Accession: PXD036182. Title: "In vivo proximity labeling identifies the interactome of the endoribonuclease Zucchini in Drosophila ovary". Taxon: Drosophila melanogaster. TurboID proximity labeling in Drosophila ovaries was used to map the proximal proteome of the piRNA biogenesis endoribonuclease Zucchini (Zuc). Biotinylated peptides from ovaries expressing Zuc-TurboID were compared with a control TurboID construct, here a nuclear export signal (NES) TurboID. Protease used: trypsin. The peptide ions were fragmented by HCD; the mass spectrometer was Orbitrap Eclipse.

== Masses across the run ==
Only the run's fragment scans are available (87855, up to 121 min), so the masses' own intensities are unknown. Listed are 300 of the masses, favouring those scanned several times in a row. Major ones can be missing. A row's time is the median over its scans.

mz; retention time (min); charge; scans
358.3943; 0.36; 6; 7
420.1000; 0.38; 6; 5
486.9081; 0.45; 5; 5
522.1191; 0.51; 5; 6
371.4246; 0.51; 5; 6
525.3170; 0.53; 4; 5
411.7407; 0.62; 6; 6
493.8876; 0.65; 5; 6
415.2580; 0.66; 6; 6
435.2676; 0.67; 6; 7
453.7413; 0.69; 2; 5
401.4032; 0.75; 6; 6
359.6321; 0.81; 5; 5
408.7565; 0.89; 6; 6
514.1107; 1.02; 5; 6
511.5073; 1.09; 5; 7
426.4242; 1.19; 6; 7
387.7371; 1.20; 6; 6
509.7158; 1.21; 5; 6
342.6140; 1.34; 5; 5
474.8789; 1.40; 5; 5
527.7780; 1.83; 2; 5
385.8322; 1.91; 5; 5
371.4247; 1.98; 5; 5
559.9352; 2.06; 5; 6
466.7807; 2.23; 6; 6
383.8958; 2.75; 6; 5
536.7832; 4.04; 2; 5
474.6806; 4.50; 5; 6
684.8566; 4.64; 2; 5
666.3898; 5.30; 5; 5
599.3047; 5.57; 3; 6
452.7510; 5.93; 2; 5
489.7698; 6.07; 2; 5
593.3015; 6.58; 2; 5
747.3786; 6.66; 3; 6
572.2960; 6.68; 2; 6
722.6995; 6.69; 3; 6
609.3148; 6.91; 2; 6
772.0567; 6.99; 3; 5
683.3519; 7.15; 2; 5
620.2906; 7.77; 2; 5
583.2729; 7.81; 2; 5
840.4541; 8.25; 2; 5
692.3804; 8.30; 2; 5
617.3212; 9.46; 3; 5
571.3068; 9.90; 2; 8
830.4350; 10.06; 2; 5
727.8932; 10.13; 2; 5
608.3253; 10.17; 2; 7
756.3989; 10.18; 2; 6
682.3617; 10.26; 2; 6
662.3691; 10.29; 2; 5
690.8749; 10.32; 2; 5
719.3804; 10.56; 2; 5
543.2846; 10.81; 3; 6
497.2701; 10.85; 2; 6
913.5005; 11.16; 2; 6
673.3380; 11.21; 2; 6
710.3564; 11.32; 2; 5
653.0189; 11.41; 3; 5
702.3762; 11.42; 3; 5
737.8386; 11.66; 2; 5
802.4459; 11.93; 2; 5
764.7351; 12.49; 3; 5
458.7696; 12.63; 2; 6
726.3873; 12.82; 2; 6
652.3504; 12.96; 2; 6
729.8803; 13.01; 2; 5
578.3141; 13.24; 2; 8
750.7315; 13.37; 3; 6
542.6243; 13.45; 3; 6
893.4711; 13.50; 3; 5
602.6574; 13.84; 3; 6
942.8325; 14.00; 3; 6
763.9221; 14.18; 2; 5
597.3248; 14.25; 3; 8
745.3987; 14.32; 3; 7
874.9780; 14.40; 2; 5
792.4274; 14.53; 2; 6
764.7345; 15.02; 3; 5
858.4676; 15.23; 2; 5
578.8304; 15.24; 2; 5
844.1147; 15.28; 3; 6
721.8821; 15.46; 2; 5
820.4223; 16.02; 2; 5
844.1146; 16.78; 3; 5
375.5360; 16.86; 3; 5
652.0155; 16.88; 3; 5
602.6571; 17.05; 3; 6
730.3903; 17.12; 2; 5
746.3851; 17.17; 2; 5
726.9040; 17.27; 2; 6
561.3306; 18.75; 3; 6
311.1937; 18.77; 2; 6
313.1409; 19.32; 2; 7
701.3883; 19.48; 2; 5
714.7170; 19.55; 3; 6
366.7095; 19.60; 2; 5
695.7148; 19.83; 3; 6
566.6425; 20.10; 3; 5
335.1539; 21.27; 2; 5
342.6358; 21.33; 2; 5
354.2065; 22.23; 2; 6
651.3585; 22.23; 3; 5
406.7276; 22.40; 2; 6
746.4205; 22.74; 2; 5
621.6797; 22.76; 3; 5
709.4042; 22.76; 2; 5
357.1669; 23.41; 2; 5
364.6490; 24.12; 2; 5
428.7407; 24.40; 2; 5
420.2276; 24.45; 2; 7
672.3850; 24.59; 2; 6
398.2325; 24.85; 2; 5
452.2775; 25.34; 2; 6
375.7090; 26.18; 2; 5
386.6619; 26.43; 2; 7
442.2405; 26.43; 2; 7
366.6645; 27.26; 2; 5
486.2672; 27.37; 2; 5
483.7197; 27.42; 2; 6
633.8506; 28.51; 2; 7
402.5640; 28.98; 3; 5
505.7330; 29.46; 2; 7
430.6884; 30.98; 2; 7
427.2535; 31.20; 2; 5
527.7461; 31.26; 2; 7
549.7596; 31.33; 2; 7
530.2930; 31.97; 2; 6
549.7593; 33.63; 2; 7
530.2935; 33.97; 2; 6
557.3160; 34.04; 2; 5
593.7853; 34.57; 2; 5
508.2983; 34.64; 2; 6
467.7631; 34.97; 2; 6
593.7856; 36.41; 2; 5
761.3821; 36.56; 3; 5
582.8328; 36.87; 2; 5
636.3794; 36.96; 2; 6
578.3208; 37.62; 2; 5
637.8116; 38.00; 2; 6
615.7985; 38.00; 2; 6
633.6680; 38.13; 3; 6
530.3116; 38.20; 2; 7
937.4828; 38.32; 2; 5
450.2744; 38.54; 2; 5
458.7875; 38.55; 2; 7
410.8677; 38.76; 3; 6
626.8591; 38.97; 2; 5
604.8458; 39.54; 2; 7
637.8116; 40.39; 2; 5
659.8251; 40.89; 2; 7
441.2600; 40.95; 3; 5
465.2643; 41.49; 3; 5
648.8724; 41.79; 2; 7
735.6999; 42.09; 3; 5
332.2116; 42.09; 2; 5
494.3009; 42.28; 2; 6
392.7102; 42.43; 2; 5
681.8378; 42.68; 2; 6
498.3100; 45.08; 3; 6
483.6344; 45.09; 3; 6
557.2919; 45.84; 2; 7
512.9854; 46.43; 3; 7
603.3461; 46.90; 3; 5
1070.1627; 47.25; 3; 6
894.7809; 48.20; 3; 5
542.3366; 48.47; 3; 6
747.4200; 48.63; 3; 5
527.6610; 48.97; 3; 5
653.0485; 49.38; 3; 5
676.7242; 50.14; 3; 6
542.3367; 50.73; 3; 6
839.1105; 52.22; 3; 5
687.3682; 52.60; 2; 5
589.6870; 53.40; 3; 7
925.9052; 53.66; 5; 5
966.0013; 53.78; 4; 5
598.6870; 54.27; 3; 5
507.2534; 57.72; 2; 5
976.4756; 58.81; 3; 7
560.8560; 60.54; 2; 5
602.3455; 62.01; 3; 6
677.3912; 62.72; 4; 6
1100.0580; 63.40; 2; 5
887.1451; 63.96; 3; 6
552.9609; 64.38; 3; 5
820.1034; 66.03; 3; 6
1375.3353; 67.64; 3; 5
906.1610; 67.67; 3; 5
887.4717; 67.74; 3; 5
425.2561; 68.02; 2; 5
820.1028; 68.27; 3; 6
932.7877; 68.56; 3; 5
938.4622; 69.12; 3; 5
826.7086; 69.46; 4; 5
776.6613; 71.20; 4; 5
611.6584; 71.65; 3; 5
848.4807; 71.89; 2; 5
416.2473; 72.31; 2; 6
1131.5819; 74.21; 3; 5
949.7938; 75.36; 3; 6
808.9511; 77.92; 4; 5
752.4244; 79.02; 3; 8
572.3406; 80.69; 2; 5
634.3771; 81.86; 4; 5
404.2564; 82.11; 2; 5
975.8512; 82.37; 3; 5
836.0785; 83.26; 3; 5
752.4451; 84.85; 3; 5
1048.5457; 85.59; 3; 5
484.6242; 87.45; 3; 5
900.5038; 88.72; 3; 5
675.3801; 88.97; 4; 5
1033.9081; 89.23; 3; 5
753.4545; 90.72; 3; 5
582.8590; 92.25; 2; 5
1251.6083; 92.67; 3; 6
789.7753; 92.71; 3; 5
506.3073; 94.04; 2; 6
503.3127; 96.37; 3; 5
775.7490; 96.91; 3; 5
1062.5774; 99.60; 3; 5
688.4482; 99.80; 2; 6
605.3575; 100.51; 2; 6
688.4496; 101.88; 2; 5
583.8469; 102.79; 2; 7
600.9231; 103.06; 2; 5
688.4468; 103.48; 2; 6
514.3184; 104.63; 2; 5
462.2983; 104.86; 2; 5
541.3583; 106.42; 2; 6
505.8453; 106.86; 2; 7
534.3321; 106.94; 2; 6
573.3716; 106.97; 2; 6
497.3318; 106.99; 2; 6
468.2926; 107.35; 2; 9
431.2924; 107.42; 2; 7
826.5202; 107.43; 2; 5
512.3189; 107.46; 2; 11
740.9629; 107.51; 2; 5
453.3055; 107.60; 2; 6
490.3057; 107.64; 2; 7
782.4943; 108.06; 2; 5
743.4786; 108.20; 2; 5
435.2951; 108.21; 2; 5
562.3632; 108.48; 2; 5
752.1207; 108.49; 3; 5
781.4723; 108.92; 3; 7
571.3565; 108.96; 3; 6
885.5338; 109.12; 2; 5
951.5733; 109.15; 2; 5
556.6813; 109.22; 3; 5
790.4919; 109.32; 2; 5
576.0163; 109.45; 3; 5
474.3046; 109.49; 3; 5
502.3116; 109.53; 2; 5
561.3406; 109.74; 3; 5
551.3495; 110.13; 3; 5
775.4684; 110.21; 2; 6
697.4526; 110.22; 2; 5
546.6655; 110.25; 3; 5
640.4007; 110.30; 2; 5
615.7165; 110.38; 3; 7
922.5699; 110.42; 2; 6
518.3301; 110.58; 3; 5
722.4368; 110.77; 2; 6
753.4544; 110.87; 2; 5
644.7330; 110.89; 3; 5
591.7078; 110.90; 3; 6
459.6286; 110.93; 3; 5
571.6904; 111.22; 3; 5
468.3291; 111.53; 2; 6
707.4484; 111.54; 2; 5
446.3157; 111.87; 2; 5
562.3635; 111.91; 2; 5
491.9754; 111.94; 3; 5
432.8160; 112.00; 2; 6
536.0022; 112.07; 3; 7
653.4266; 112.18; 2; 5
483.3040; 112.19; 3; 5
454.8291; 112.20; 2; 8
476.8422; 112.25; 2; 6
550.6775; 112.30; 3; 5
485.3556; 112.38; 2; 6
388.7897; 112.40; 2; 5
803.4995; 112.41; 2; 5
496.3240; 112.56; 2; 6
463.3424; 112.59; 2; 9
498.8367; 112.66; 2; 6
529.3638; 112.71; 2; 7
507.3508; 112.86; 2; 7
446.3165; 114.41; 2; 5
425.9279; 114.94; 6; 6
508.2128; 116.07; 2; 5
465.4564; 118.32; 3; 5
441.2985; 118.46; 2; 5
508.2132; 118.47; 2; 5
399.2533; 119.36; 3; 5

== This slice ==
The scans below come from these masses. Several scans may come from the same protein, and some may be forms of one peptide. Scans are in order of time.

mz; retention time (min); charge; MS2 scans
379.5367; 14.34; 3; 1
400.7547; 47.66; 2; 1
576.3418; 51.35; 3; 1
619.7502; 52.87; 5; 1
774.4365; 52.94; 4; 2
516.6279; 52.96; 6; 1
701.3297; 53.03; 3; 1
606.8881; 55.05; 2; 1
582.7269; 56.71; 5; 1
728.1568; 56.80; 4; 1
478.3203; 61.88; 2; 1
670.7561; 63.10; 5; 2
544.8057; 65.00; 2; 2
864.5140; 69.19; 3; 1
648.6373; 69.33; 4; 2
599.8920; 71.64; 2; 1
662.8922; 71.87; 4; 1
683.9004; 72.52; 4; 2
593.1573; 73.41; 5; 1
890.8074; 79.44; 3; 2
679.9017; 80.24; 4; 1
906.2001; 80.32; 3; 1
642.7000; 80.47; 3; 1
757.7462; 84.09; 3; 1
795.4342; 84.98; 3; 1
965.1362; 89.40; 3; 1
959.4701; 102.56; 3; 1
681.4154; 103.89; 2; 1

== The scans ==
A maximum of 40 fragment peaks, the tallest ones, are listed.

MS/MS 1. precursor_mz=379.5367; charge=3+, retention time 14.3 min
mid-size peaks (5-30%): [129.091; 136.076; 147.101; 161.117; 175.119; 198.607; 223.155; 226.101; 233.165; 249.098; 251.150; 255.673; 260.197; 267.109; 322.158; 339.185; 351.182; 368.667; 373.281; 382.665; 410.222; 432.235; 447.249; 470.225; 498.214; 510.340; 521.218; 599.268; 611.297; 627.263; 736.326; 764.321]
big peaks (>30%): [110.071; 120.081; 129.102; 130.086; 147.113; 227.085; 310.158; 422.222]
Ion assignments: no ion series assigned
Rank 1: unknown

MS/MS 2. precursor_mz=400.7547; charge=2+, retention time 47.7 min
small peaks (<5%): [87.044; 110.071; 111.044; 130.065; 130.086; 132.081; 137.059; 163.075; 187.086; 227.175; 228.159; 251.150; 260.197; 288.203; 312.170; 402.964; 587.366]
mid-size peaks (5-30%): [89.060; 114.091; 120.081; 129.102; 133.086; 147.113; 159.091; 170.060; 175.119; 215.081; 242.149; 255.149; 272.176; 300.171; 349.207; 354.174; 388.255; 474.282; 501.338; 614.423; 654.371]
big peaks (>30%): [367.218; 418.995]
Ion assignments: 147.113 y1, 260.197 y2, 388.255 y4, 501.338 y5, 614.423 y6, 300.171 b2, 129.102 y1-H2O, 130.086 y1-NH3, 272.176 a2, 159.091 immonium W
Rank 1: WLLGALK (99%)
Protein: Protein purity of essence (poe, Q9VLT5)

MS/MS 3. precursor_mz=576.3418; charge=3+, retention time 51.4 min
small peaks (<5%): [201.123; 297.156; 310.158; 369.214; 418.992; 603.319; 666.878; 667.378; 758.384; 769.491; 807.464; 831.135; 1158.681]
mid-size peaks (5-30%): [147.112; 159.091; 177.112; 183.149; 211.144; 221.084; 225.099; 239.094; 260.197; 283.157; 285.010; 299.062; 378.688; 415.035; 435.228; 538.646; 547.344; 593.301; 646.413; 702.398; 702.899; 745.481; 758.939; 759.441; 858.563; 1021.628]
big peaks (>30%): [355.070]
Ion assignments: 147.112 y1, 260.197 y2, 547.344 y5, 646.413 y6, 745.481 y7, 858.563 y8, 1021.628 y9, 1158.681 y10, 666.878 y12^2+, 702.398 y13^2+, 758.939 y14^2+, 807.464 y15^2+, 538.646 y15^3+, 211.144 b2, 435.228 b8^2+, 183.149 a2, 369.214 PLAS internal, 593.301 PLASSH internal, 667.378 y12^2+ isotope, 702.899 y13^2+ isotope, 759.441 y14^2+ isotope
Rank 1: LPLASSHYLVVSSLIK (99%)
Protein: Protein purity of essence (poe, Q9VLT5)

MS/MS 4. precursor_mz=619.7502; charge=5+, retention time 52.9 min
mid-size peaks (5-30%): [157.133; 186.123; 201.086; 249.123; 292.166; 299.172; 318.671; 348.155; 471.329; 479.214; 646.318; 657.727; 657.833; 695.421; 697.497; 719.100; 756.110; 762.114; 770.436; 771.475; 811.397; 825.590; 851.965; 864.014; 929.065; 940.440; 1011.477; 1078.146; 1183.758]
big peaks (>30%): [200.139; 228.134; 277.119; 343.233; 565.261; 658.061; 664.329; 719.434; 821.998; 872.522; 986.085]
Ion assignments: 343.233 y3, 471.329 y4, 697.497 y6, 825.590 y7, 1183.758 y10, 771.475 y13^2+, 821.998 y14^2+, 872.522 y15^2+, 929.065 y16^2+, 986.085 y17^2+, 657.727 y17^3+, 695.421 y18^3+, 1078.146 y19^2+, 719.100 y19^3+, 762.114 y20^3+, 186.123 b2, 565.261 b5, 664.329 b6, 811.397 b7, 940.440 b8, 1011.477 b9, 864.014 y15-NH3^2+, 646.318 b6-H2O, 200.139 IN-CO internal, 201.086 EA internal, 228.134 IN internal, 249.123 FE-CO internal, 277.119 FE internal, 292.166 KY internal, 299.172 AIN internal, 348.155 FEA internal, 479.214 YSEV internal, 658.061 y17^3+ isotope, 719.434 y19^3+ isotope
Rank 1: GKYSEVFEAINITTTEKC(cam)VVKILKPVK (99%)
Protein: Casein kinase II subunit alpha (CkIIalpha, P08181)

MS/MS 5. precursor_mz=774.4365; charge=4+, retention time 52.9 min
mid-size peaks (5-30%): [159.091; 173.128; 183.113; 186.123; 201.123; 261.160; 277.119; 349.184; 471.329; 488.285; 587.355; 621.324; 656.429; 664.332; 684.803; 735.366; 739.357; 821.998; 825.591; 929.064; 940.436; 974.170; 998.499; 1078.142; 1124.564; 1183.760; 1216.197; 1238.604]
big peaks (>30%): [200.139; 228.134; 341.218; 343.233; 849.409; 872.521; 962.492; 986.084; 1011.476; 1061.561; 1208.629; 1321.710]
The same neutral mass as scan 4, at another charge and at about the same time. Recurring here: scan 4's y4, y7, y10, y14^2+, y15^2+, y16^2+, y17^2+ and y19^2+.
Ion assignments: 343.233 y3, 471.329 y4, 825.591 y7, 1183.760 y10, 656.429 y11^2+, 821.998 y14^2+, 872.521 y15^2+, 929.064 y16^2+, 986.084 y17^2+, 1078.142 y19^2+, 1216.197 y21^2+, 186.123 b2, 349.184 b3, 664.332 b6, 940.436 b8, 1011.476 b9, 1124.564 b10, 1238.604 b11
Rank 1: GKYSEVFEAINITTTEKC(cam)VVKILKPVK (99%)
Protein: Casein kinase II subunit alpha (CkIIalpha, P08181)
Likely also present: NILFVINNPDVYK [z=2] - 228.134 b2, 341.218 b3, 488.285 b4, 587.355 b5, 621.324 y5, 735.366 y6, 849.409 y7, 962.492 y8, 1061.561 y9, 1208.629 y10, 1321.710 y11

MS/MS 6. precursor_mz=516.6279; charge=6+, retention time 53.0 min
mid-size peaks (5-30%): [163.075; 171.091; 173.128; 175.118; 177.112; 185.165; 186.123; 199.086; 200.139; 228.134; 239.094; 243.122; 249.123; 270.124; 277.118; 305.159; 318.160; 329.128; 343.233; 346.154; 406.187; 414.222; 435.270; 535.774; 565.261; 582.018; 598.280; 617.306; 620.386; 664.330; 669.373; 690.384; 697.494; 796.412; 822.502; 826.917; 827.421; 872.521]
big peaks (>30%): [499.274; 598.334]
The same neutral mass as scan 5, at another charge and at about the same time. Recurring here: scan 5's b2, b6, y3 and y15^2+.
Ion assignments: 343.233 y3, 697.494 y6, 872.521 y15^2+, 582.018 y15^3+, 186.123 b2, 565.261 b5, 664.330 b6
Rank 1: GKYSEVFEAINITTTEKC(cam)VVKILKPVK (60%); else something unlisted (40%)
Protein: Casein kinase II subunit alpha (CkIIalpha, P08181), if the peptide is right

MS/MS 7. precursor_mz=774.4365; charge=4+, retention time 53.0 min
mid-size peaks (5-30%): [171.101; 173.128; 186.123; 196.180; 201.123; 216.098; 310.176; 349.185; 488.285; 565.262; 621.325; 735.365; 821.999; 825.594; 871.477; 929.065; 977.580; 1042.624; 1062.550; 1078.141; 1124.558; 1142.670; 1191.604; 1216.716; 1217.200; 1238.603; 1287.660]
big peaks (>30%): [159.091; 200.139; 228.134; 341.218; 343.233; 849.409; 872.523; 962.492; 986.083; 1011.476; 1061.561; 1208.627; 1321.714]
The same precursor as scan 5 and at about the same time. Shared peaks include scan 5's b11, y3, y7, y14^2+, y15^2+, y16^2+, y17^2+ and y19^2+.
Ion assignments: 343.233 y3, 825.594 y7, 821.999 y14^2+, 872.523 y15^2+, 929.065 y16^2+, 986.083 y17^2+, 1042.624 y18^2+, 1078.141 y19^2+, 1142.670 y20^2+, 186.123 b2, 349.185 b3, 565.262 b5, 1011.476 b9, 1124.558 b10, 1238.603 b11, 977.580 y17-NH3^2+
Rank 1: GKYSEVFEAINITTTEKC(cam)VVKILKPVK (90%)
Protein: Casein kinase II subunit alpha (CkIIalpha, P08181)
Likely also present: NILFVINNPDVYK [z=2] - 228.134 b2, 310.176 y2, 341.218 b3, 488.285 b4, 621.325 y5, 735.365 y6, 849.409 y7, 962.492 y8, 1061.561 y9, 1208.627 y10, 1321.714 y11

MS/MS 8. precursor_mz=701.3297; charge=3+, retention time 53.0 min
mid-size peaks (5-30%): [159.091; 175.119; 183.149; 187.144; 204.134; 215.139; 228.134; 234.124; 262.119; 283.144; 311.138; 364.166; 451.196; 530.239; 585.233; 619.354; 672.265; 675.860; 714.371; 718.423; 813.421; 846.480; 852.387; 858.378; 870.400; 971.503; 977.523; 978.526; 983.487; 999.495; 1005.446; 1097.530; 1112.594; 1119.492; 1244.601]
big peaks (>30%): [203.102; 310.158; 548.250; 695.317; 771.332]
Ion assignments: 204.134 y2, 364.166 y3, 451.196 y4, 548.250 y5, 695.317 y6, 858.378 y7, 1005.446 y8, 1119.492 y9, 771.332 b5, 870.400 b6, 983.487 b7, 1097.530 b8, 1244.601 b9, 530.239 y5-H2O, 852.387 b6-H2O, 228.134 LN internal, 234.124 NF-CO internal, 262.119 NF internal, 283.144 FY-CO internal, 311.138 FY internal, 585.233 DDK(bio) internal, 672.265 SDDK(bio) internal
Rank 1: VSDDK(bio)VLNFYFPSC(cam)GK (75%); else something unlisted (25%)
Protein: ATP-binding cassette sub-family F member 2 (Dmel\CG9281, Q9VXR5), if the peptide is right

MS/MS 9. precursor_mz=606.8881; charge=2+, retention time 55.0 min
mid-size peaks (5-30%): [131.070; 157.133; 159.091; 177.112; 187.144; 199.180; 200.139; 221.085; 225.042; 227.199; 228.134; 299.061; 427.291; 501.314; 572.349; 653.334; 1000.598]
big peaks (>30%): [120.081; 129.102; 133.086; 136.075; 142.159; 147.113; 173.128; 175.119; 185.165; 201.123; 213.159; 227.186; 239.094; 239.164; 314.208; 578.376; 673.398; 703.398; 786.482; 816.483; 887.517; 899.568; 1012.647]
Ion assignments: 175.119 y1, 501.314 y5, 572.349 y6, 673.398 y7, 786.482 y8, 899.568 y9, 1012.647 y10, 201.123 b2, 314.208 b3, 427.291 b4, 173.128 a2
Rank 1: SILLLTAGGVIR (99%)
Protein: Protein purity of essence (poe, Q9VLT5)
Likely also present: VLIAIALDGSLK [z=2] - 147.113 y1, 213.159 b2, 703.398 y7, 816.483 y8, 887.517 y9, 1000.598 y10

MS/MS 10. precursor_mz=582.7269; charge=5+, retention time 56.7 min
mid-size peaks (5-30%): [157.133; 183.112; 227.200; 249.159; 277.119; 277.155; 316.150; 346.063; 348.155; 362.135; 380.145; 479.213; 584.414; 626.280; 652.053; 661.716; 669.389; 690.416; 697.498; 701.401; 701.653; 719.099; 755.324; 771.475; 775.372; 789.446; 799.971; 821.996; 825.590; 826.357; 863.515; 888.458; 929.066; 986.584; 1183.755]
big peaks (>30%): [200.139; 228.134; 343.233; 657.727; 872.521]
Compared with scan 4, this peptide measures about 185.12 Da lighter. Shared peaks include that scan's y7, y10, y13^2+, y14^2+, y15^2+, y16^2+, y17^3+ and y19^3+. Shifted by that mass: that scan's b5 to 380.145 (b3 here), b6 to 479.213 (b4 here), b7 to 626.280 (b5 here), b8 to 755.324 (b6 here), b9 to 826.357 (b7 here).
Ion assignments: 343.233 y3, 584.414 y5, 697.498 y6, 825.590 y7, 1183.755 y10, 771.475 y13^2+, 821.996 y14^2+, 872.521 y15^2+, 929.066 y16^2+, 657.727 y17^3+, 719.099 y19^3+, 380.145 b3, 479.213 b4, 626.280 b5, 755.324 b6, 826.357 b7, 863.515 y15-H2O^2+, 362.135 b3-H2O, 200.139 IN-CO internal, 228.134 IN internal, 277.119 FE internal, 316.150 SEV internal, 348.155 FEA internal
Rank 1: YSEVFEAINITTTEKC(cam)VVKILKPVK (99%)
Protein: Casein kinase II subunit alpha (CkIIalpha, P08181)

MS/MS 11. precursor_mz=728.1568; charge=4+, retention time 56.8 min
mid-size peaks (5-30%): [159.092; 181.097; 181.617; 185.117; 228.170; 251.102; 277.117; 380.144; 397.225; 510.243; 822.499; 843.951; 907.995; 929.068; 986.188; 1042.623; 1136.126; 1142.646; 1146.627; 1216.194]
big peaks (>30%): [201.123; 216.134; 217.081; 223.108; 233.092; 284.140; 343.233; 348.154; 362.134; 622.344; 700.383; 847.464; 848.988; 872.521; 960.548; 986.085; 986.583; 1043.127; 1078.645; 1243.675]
Same neutral mass as scan 10, at another charge and at about the same time. Shared peaks include that scan's b3, y3, y15^2+ and y16^2+.
Ion assignments: 343.233 y3, 872.521 y15^2+, 929.068 y16^2+, 986.085 y17^2+, 1042.623 y18^2+, 1216.194 y21^2+, 251.102 b2, 380.144 b3, 228.170 y2-H2O, 233.092 b2-H2O, 362.134 b3-H2O, 223.108 a2, 348.154 FEA internal, 986.583 y17^2+ isotope, 1043.127 y18^2+ isotope
Rank 1: YSEVFEAINITTTEKC(cam)VVKILKPVK (90%)
Protein: Casein kinase II subunit alpha (CkIIalpha, P08181)
Likely also present: VLPWIYANVVGPK [z=2] - 847.464 y8, 960.548 y9, 1146.627 y10, 1243.675 y11

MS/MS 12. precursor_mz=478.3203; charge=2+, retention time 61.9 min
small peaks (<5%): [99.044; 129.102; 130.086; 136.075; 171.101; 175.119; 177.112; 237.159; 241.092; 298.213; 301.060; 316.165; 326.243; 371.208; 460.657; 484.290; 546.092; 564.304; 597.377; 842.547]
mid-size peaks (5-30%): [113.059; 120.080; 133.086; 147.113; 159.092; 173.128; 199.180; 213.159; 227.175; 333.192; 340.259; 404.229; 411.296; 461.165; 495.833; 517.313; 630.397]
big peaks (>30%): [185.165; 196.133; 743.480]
Ion assignments: 147.113 y1, 333.192 y2, 404.229 y3, 517.313 y4, 630.397 y5, 743.480 y6, 842.547 y7, 213.159 b2, 326.243 b3, 129.102 y1-H2O, 130.086 y1-NH3, 316.165 y2-NH3, 185.165 a2, 199.180 LI-CO internal, 227.175 LI internal, 298.213 IIA internal, 340.259 LII internal, 371.208 IAW internal, 411.296 LIIA internal, 484.290 IIAW internal, 159.092 immonium W
Rank 1: LVLIIAWK (99%)
Protein: DCN1-like protein 1 (SCCRO, Q9VUQ8)

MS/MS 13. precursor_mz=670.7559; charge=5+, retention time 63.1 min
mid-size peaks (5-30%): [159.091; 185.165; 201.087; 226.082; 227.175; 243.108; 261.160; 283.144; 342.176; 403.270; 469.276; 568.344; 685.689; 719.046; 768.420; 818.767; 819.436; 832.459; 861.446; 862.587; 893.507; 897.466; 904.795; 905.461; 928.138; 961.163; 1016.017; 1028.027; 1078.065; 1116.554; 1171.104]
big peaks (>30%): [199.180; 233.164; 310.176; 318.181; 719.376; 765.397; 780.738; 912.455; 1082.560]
Ion assignments: 310.176 y2, 893.507 y8, 1028.027 y17^2+, 685.689 y17^3+, 780.738 y19^3+, 861.446 y21^3+, 928.138 y23^3+, 961.163 y24^3+, 227.175 b2, 469.276 b4, 568.344 b5, 768.420 b7, 897.466 b8, 912.455 b15-H2O^2+, 199.180 a2, 201.087 AE internal, 243.108 NQ internal, 342.176 NQV internal, 159.091 immonium W
Rank 1: LINQVAEEIWVC(cam)EKETVTKWKGGILDYK (90%)
Protein: ATP-binding cassette sub-family F member 2 (Dmel\CG9281, Q9VXR5)

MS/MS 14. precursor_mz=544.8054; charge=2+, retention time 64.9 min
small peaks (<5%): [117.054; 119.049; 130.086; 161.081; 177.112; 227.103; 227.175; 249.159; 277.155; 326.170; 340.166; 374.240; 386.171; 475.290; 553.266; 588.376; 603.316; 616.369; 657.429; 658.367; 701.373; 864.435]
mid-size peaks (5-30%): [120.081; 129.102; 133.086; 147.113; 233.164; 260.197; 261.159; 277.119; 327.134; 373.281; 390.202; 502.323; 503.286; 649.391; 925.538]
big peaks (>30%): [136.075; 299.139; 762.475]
Ion assignments: 147.113 y1, 260.197 y2, 373.281 y3, 502.323 y4, 649.391 y5, 762.475 y6, 925.538 y7, 327.134 b2, 129.102 y1-H2O, 130.086 y1-NH3, 299.139 a2, 227.175 LL internal, 233.164 LF-CO internal, 249.159 YL-CO internal, 261.159 LF internal, 277.119 FE internal, 277.155 YL internal, 390.202 LFE internal, 503.286 LFEL internal, 553.266 YLFE internal, 120.081 immonium F, 136.075 immonium Y
Rank 1: YYLFELLK (99%)
Protein: Casein kinase II subunit alpha (CkIIalpha, P08181)

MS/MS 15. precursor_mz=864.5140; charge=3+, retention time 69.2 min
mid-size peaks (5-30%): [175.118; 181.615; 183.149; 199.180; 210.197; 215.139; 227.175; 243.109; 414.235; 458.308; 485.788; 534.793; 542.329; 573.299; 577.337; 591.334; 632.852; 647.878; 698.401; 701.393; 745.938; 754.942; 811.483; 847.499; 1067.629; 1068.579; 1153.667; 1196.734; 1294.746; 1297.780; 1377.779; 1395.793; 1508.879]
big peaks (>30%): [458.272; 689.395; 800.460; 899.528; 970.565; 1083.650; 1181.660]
Ion assignments: 175.118 y1, 458.272 y4, 573.299 y5, 701.393 y6, 800.460 y7, 899.528 y8, 970.565 y9, 485.788 y9^2+, 1083.650 y10, 542.329 y10^2+, 1196.734 y11, 1297.780 y12, 227.175 b2, 1068.579 b10, 534.793 b10^2+, 1181.660 b11, 591.334 b11^2+, 1294.746 b12, 647.878 b12^2+, 1395.793 b13, 698.401 b13^2+, 1508.879 b14, 754.942 b14^2+, 811.483 b15^2+, 1067.629 b20^2+, 1377.779 b13-H2O, 689.395 b13-H2O^2+, 745.938 b14-H2O^2+, 199.180 a2, 1153.667 a11, 215.139 IT internal
Rank 1: ILENLRGGTNIITLLAVVKDPVSR (99%)
Protein: Casein kinase II subunit alpha (CkIIalpha, P08181)

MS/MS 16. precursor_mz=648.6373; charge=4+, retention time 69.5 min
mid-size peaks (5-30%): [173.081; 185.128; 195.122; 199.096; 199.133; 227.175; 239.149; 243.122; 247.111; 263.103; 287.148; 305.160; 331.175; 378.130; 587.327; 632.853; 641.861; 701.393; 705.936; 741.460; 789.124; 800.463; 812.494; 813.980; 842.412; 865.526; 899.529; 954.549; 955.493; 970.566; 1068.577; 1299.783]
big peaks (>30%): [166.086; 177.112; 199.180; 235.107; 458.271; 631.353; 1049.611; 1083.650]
The same neutral mass as scan 15, in a different charge state and at about the same time. Shared peaks include scan 15's b2, b10, y4, y6, y7, y8, y9 and y10.
Ion assignments: 458.271 y4, 701.393 y6, 800.463 y7, 899.529 y8, 970.566 y9, 1083.650 y10, 705.936 y13^2+, 789.124 y22^3+, 227.175 b2, 1068.577 b10, 199.180 a2
Rank 1: ILENLRGGTNIITLLAVVKDPVSR (90%)
Protein: Casein kinase II subunit alpha (CkIIalpha, P08181)

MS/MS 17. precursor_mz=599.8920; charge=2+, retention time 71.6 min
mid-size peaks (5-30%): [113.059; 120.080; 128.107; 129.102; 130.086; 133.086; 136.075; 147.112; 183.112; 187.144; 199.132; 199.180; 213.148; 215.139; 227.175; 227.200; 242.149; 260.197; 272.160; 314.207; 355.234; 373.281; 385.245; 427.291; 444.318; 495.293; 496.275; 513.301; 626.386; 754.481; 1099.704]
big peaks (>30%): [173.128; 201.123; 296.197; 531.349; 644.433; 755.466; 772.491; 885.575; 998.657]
Ion assignments: 147.112 y1, 260.197 y2, 373.281 y3, 444.318 y4, 531.349 y5, 644.433 y6, 772.491 y7, 885.575 y8, 998.657 y9, 1099.704 y10, 201.123 b2, 314.207 b3, 427.291 b4, 755.466 b7, 129.102 y1-H2O, 130.086 y1-NH3, 754.481 y7-H2O, 183.112 b2-H2O, 296.197 b3-H2O, 173.128 a2, 187.144 TI-CO internal, 199.180 IL-CO internal, 215.139 TI internal, 227.175 IL internal, 242.149 LQ internal, 272.160 LSA internal, 355.234 ILQ internal, 385.245 LSAL internal
Rank 1: VTILQLSALLK (99%)
Protein: Protein purity of essence (poe, Q9VLT5)

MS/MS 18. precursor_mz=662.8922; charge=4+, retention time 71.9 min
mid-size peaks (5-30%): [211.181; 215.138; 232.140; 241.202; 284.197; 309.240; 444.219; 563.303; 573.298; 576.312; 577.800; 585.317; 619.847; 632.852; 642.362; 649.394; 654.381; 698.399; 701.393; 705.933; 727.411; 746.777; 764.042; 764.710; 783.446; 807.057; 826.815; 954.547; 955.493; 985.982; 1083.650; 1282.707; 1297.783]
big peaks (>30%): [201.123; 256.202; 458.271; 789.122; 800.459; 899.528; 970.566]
Compared with scan 15, this peptide measures about 57.02 Da heavier. The peaks in common include scan 15's y4, y5, y6, y7, y8, y9, y10 and y12. Shifted by that mass, divided by the ion's charge: scan 15's b2 to 284.197, b10^2+ to 563.303, b11^2+ to 619.847, b14^2+ to 783.446.
Ion assignments: 458.271 y4, 573.298 y5, 701.393 y6, 800.459 y7, 899.528 y8, 970.566 y9, 1083.650 y10, 1297.783 y12, 649.394 y12^2+, 705.933 y13^2+, 789.122 y22^3+, 826.815 y23^3+, 284.197 b2, 563.303 b10^2+, 619.847 b11^2+, 783.446 b14^2+, 256.202 a2, 215.138 IT internal
Rank 1: (cam)-ILENLRGGTNIITLLAVVKDPVSR (60%); else something unlisted (40%)
Protein: Casein kinase II subunit alpha (CkIIalpha, P08181), if the peptide is right

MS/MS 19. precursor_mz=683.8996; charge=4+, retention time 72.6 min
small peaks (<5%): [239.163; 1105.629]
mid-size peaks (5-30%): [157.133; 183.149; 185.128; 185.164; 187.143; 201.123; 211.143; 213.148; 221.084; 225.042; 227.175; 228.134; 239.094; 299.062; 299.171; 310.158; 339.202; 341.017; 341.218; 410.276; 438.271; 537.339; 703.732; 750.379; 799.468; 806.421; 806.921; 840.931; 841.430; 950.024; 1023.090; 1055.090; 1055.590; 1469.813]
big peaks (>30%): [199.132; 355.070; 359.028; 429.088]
Ion assignments: 1469.813 y13, 950.024 y17^2+, 1055.090 y19^2+, 703.732 y19^3+, 185.128 b2, 299.171 b3, 1023.090 y19-CH4SO^2+, 157.133 a2, 1055.590 y19^2+ isotope
Rank 1: ALNLIVPIVSDKPAIM(ox)LELHAAFLK (90%)
Protein: Protein purity of essence (poe, Q9VLT5)

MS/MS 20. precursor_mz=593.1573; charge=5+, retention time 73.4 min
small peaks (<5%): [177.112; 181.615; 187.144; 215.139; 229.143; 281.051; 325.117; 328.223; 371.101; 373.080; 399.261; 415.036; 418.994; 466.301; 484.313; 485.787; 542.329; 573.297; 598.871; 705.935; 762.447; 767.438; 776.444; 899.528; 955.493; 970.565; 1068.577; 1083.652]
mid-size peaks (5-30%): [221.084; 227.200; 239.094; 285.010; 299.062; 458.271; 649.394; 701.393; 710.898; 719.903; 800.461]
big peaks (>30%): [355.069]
Against scan 15, this peptide measures about 370.23 Da heavier. The peaks in common include that scan's y5, y6, y7, y8, y9, y9^2+, y10 and y10^2+. Shifted by that mass, divided by the ion's charge: that scan's b10^2+ to 719.903 (b13^2+ here), b11^2+ to 776.444 (b14^2+ here).
Ion assignments: 458.271 y4, 573.297 y5, 701.393 y6, 800.461 y7, 899.528 y8, 970.565 y9, 485.787 y9^2+, 1083.652 y10, 542.329 y10^2+, 598.871 y11^2+, 649.394 y12^2+, 705.935 y13^2+, 484.313 b4, 719.903 b13^2+, 776.444 b14^2+, 177.112 b3-H2O^2+, 466.301 b4-H2O, 710.898 b13-H2O^2+, 767.438 b14-H2O^2+, 215.139 a2, 328.223 IIT internal, 399.261 TLLA internal
Rank 1: EIKILENLRGGTNIITLLAVVKDPVSR (90%)
Protein: Casein kinase II subunit alpha (CkIIalpha, P08181)

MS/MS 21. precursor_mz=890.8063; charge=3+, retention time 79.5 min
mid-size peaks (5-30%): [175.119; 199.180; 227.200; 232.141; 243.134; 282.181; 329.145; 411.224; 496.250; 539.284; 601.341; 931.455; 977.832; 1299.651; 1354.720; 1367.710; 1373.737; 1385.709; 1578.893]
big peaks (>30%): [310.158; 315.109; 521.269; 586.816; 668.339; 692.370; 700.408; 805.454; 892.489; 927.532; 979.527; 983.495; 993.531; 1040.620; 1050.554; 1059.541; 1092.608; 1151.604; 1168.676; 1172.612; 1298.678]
Ion assignments: 175.119 y1, 496.250 y4, 692.370 y6, 805.454 y7, 892.489 y8, 993.531 y9, 1050.554 y10, 1151.604 y11, 1298.678 y12, 1385.709 y13, 1092.608 y21^2+, 1059.541 b10, 586.816 b11^2+, 521.269 b10-H2O^2+, 1354.720 b13-H2O
Rank 1: DQRSGSLTTLLLSFTGTSLPVSYAR (99%)
Protein: Protein purity of essence (poe, Q9VLT5)

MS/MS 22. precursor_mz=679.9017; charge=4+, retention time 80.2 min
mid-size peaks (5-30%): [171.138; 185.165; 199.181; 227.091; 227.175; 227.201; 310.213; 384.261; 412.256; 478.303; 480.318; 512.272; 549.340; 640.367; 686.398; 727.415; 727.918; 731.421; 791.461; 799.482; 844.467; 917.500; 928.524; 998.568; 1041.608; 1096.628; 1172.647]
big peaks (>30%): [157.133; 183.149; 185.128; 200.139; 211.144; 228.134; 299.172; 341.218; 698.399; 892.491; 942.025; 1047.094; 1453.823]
Compared with scan 19, the neutral mass is about 15.99 Da lighter. Shared peaks include that scan's b2 and b3. Moved by the same mass, divided by the ion's charge: that scan's y13 to 1453.823, y17^2+ to 942.025, y19^2+ to 1047.094, y19^3+ to 698.399.
Ion assignments: 478.303 y4, 549.340 y5, 686.398 y6, 799.482 y7, 928.524 y8, 1041.608 y9, 1172.647 y10, 1453.823 y13, 727.415 y13^2+, 791.461 y14^2+, 892.491 y16^2+, 942.025 y17^2+, 998.568 y18^2+, 1047.094 y19^2+, 698.399 y19^3+, 1096.628 y20^2+, 731.421 y20^3+, 185.128 b2, 299.172 b3, 412.256 b4, 157.133 a2, 384.261 a4, 183.149 PI-CO internal, 199.181 LI-CO internal, 200.139 LN-CO internal, 211.144 PI internal, 227.175 LI internal, 228.134 LN internal, 310.213 IVP internal, 341.218 LNL internal, 512.272 PIVSD internal, 640.367 PIVSDK internal, 727.918 y13^2+ isotope
Rank 1: ALNLIVPIVSDKPAIMLELHAAFLK (99%)
Protein: Protein purity of essence (poe, Q9VLT5)

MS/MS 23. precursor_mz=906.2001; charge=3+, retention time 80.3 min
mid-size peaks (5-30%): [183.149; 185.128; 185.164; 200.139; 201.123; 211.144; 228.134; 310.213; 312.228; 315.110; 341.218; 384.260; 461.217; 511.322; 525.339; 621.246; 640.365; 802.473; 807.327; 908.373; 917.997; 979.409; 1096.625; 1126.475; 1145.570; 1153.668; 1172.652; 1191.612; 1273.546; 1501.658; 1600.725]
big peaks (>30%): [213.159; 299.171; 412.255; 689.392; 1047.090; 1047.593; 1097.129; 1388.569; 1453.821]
The same neutral mass as scan 22, at another charge and at about the same time. Recurring here: that scan's b2, b3, b4, y10, y13, y19^2+ and y20^2+.
Ion assignments: 1172.652 y10, 1453.821 y13, 1047.090 y19^2+, 1096.625 y20^2+, 185.128 b2, 299.171 b3, 412.255 b4, 525.339 b5, 384.260 a4, 310.213 IVP internal, 341.218 LNL internal, 640.365 PIVSDK internal, 1097.129 y20^2+ isotope
Rank 1: ALNLIVPIVSDKPAIMLELHAAFLK (90%)
Protein: Protein purity of essence (poe, Q9VLT5)
Likely also present: LVVLDFFATWC(cam)GPC(cam)K [z=2] - 213.159 b2, 312.228 b3, 461.217 y4, 621.246 y5, 807.327 y6, 908.373 y7, 979.409 y8, 1126.475 y9, 1273.546 y10, 1388.569 y11, 1501.658 y12, 1600.725 y13

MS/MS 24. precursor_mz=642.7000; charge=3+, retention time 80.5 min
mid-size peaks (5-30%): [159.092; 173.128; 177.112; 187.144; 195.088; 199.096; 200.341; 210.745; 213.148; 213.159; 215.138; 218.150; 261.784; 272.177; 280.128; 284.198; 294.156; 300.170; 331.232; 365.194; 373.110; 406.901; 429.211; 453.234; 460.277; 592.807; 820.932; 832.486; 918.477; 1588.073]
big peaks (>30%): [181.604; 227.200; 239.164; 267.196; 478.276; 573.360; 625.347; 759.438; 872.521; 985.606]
Ion assignments: 218.150 y2, 331.232 y3, 460.277 y4, 573.360 y5, 759.438 y6, 872.521 y7, 985.606 y8, 195.088 b2, 294.156 b3, 365.194 b4, 478.276 b5, 625.347 b6, 187.144 TL-CO internal, 215.138 TL internal, 272.177 LW-CO internal, 284.198 VAL internal, 300.170 LW internal, 429.211 WLE internal, 159.092 immonium W
Rank 1: GHVALFNTTLLWLELAK (99%)
Protein: Protein purity of essence (poe, Q9VLT5)

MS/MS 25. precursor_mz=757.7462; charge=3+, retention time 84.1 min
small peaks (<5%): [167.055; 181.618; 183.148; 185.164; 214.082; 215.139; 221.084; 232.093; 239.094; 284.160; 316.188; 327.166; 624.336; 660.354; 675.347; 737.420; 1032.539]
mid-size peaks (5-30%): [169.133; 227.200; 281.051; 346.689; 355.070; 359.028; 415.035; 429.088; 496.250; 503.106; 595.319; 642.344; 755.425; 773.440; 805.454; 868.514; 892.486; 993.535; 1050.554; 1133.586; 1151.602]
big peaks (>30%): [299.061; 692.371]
Against scan 21, the neutral mass is about 399.18 Da lighter. The peaks in common include that scan's y4, y6, y7, y8, y9, y10 and y11. Shifted by that mass: scan 21's b10 to 660.354 (b7 here).
Ion assignments: 496.250 y4, 595.319 y5, 692.371 y6, 346.689 y6^2+, 805.454 y7, 892.486 y8, 993.535 y9, 1050.554 y10, 1151.602 y11, 232.093 b3, 660.354 b7, 773.440 b8, 675.347 y6-NH3, 1032.539 y10-H2O, 1133.586 y11-H2O, 214.082 b3-H2O, 327.166 b4-H2O, 642.344 b7-H2O, 755.425 b8-H2O, 868.514 b9-H2O, 215.139 LT internal, 284.160 PVS internal, 316.188 LTT internal
Rank 1: SGSLTTLLLSFTGTSLPVSYAR (99%)
Protein: Protein purity of essence (poe, Q9VLT5)

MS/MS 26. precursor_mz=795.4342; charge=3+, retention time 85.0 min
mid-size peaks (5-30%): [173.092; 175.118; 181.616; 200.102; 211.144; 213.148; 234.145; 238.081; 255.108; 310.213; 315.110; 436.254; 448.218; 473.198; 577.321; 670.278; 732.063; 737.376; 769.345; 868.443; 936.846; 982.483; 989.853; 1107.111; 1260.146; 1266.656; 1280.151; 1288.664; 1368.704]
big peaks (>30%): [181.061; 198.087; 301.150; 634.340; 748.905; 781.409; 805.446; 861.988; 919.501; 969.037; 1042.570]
Ion assignments: 175.118 y1, 748.905 y13^2+, 805.446 y14^2+, 861.988 y15^2+, 919.501 y16^2+, 969.037 y17^2+, 1042.570 y18^2+, 173.092 b2, 301.150 b3, 448.218 b4, 200.102 AQ internal
Rank 1: TAQFVDLLGYLTLSTRSITER (90%)
Protein: Protein purity of essence (poe, Q9VLT5)

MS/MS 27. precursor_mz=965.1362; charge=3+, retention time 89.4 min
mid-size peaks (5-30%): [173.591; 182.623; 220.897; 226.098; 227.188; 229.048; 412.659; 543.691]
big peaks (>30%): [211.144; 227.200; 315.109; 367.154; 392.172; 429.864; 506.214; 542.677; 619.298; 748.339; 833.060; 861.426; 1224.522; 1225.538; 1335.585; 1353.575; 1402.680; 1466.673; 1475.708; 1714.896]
Ion assignments: 392.172 y3, 506.214 y4, 619.298 y5, 748.339 y6, 861.426 y7, 1224.522 y10
Rank 1: IANFSITFFGSELLQDTM(ox)LELNC(cam)GR isolated at M+1 (50%); else IANFSITFFGSELLQ(deam)DTM(ox)LELNC(cam)GR (40%)
The 1 Da shift has two readings: isotope or deamidation.
Protein: ATP-binding cassette sub-family F member 2 (Dmel\CG9281, Q9VXR5)

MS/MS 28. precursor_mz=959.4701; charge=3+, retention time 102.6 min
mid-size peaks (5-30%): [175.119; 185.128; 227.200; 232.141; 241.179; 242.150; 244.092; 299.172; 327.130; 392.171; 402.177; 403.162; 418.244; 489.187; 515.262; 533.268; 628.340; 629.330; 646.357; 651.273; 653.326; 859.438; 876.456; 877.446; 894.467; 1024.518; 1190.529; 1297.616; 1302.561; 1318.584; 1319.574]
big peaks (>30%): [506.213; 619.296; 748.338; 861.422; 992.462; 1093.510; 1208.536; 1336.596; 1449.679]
Ion assignments: 175.119 y1, 232.141 y2, 392.171 y3, 506.213 y4, 619.296 y5, 748.338 y6, 861.422 y7, 992.462 y8, 1093.510 y9, 1208.536 y10, 1336.596 y11, 1449.679 y12, 185.128 b2, 299.172 b3, 533.268 b5, 646.357 b6, 894.467 b8, 489.187 y4-NH3, 1190.529 y10-H2O, 1318.584 y11-H2O, 1319.574 y11-NH3, 515.262 b5-H2O, 628.340 b6-H2O, 629.330 b6-NH3, 876.456 b8-H2O, 877.446 b8-NH3, 1024.518 b9-NH3, 1297.616 b12-NH3, 242.150 LQ internal, 244.092 QD internal
Rank 1: IANFSITFFGSELLQDTMLELNC(cam)GR (99%)
Protein: ATP-binding cassette sub-family F member 2 (Dmel\CG9281, Q9VXR5)

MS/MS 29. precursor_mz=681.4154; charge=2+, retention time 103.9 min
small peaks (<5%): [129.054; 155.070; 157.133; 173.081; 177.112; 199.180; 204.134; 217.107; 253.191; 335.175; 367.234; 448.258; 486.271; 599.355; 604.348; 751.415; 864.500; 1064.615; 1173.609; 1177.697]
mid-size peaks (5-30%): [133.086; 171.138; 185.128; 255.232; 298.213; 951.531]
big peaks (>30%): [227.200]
Ion assignments: 204.134 y2, 335.175 y3, 448.258 y4, 604.348 y6, 751.415 y7, 864.500 y8, 951.531 y9, 1064.615 y10, 1177.697 y11, 185.128 b2, 298.213 b3, 157.133 a2
Rank 1: LALLSLFGVLMGK (99%)
Protein: Protein purity of essence (poe, Q9VLT5)

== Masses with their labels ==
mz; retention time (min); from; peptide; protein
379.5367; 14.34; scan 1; unlabelled; -
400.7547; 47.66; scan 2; WLLGALK; poe
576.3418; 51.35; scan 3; LPLASSHYLVVSSLIK; poe
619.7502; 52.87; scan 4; GKYSEVFEAINITTTEKC(cam)VVKILKPVK; CkIIalpha
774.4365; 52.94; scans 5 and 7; GKYSEVFEAINITTTEKC(cam)VVKILKPVK; CkIIalpha
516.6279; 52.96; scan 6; GKYSEVFEAINITTTEKC(cam)VVKILKPVK (uncertain); CkIIalpha, if the peptide is right
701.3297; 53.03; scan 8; VSDDK(bio)VLNFYFPSC(cam)GK (uncertain); ATP-binding cassette sub-family F member 2 (Q9VXR5), if the peptide is right
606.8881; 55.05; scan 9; SILLLTAGGVIR; poe
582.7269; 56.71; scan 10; YSEVFEAINITTTEKC(cam)VVKILKPVK; CkIIalpha
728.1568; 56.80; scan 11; YSEVFEAINITTTEKC(cam)VVKILKPVK; CkIIalpha
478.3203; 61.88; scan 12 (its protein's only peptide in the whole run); LVLIIAWK; SCCRO (rests on one peptide)
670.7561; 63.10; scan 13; LINQVAEEIWVC(cam)EKETVTKWKGGILDYK; ATP-binding cassette sub-family F member 2 (Q9VXR5)
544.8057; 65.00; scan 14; YYLFELLK; CkIIalpha
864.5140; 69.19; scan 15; ILENLRGGTNIITLLAVVKDPVSR; CkIIalpha
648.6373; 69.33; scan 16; ILENLRGGTNIITLLAVVKDPVSR; CkIIalpha
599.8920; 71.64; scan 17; VTILQLSALLK; poe
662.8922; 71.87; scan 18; (cam)-ILENLRGGTNIITLLAVVKDPVSR (uncertain); CkIIalpha, if the peptide is right
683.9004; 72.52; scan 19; ALNLIVPIVSDKPAIM(ox)LELHAAFLK; poe
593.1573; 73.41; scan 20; EIKILENLRGGTNIITLLAVVKDPVSR; CkIIalpha
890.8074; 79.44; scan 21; DQRSGSLTTLLLSFTGTSLPVSYAR; poe
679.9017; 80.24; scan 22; ALNLIVPIVSDKPAIMLELHAAFLK; poe
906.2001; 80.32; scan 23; ALNLIVPIVSDKPAIMLELHAAFLK; poe
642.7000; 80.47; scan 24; GHVALFNTTLLWLELAK; poe
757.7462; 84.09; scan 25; SGSLTTLLLSFTGTSLPVSYAR; poe
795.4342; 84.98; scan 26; TAQFVDLLGYLTLSTRSITER; poe
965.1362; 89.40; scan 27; IANFSITFFGSELLQDTM(ox)LELNC(cam)GR isolated at M+1 (uncertain); ATP-binding cassette sub-family F member 2 (Q9VXR5)
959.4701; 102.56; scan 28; IANFSITFFGSELLQDTMLELNC(cam)GR; ATP-binding cassette sub-family F member 2 (Q9VXR5)
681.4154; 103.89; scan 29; LALLSLFGVLMGK; poe

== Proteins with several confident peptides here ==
- Scans 2, 3, 9, 17, 19, 21, 22, 23, 24, 25, 26 and 29: 10 peptides of Protein purity of essence (poe, Q9VLT5). These scans cover residues 105-111, 826-837, 1049-1064, 1230-1254, 1452-1476, 1702-1718, 2050-2060, 3183-3195 and 3598-3618 of its 5322 residues.
- Scans 4, 5, 7, 10, 11, 14, 15, 16 and 20: 5 peptides of Casein kinase II subunit alpha (CkIIalpha, P08181). These scans cover residues 46-72, 79-105 and 133-140 of its 336 residues. Scans 6 and 18 may belong here too.
- Scans 13, 27 and 28: 2 peptides of ATP-binding cassette sub-family F member 2 (Dmel\CG9281, Q9VXR5). These scans cover residues 76-100 and 565-592 of its 611 residues. Scan 8 may belong here too.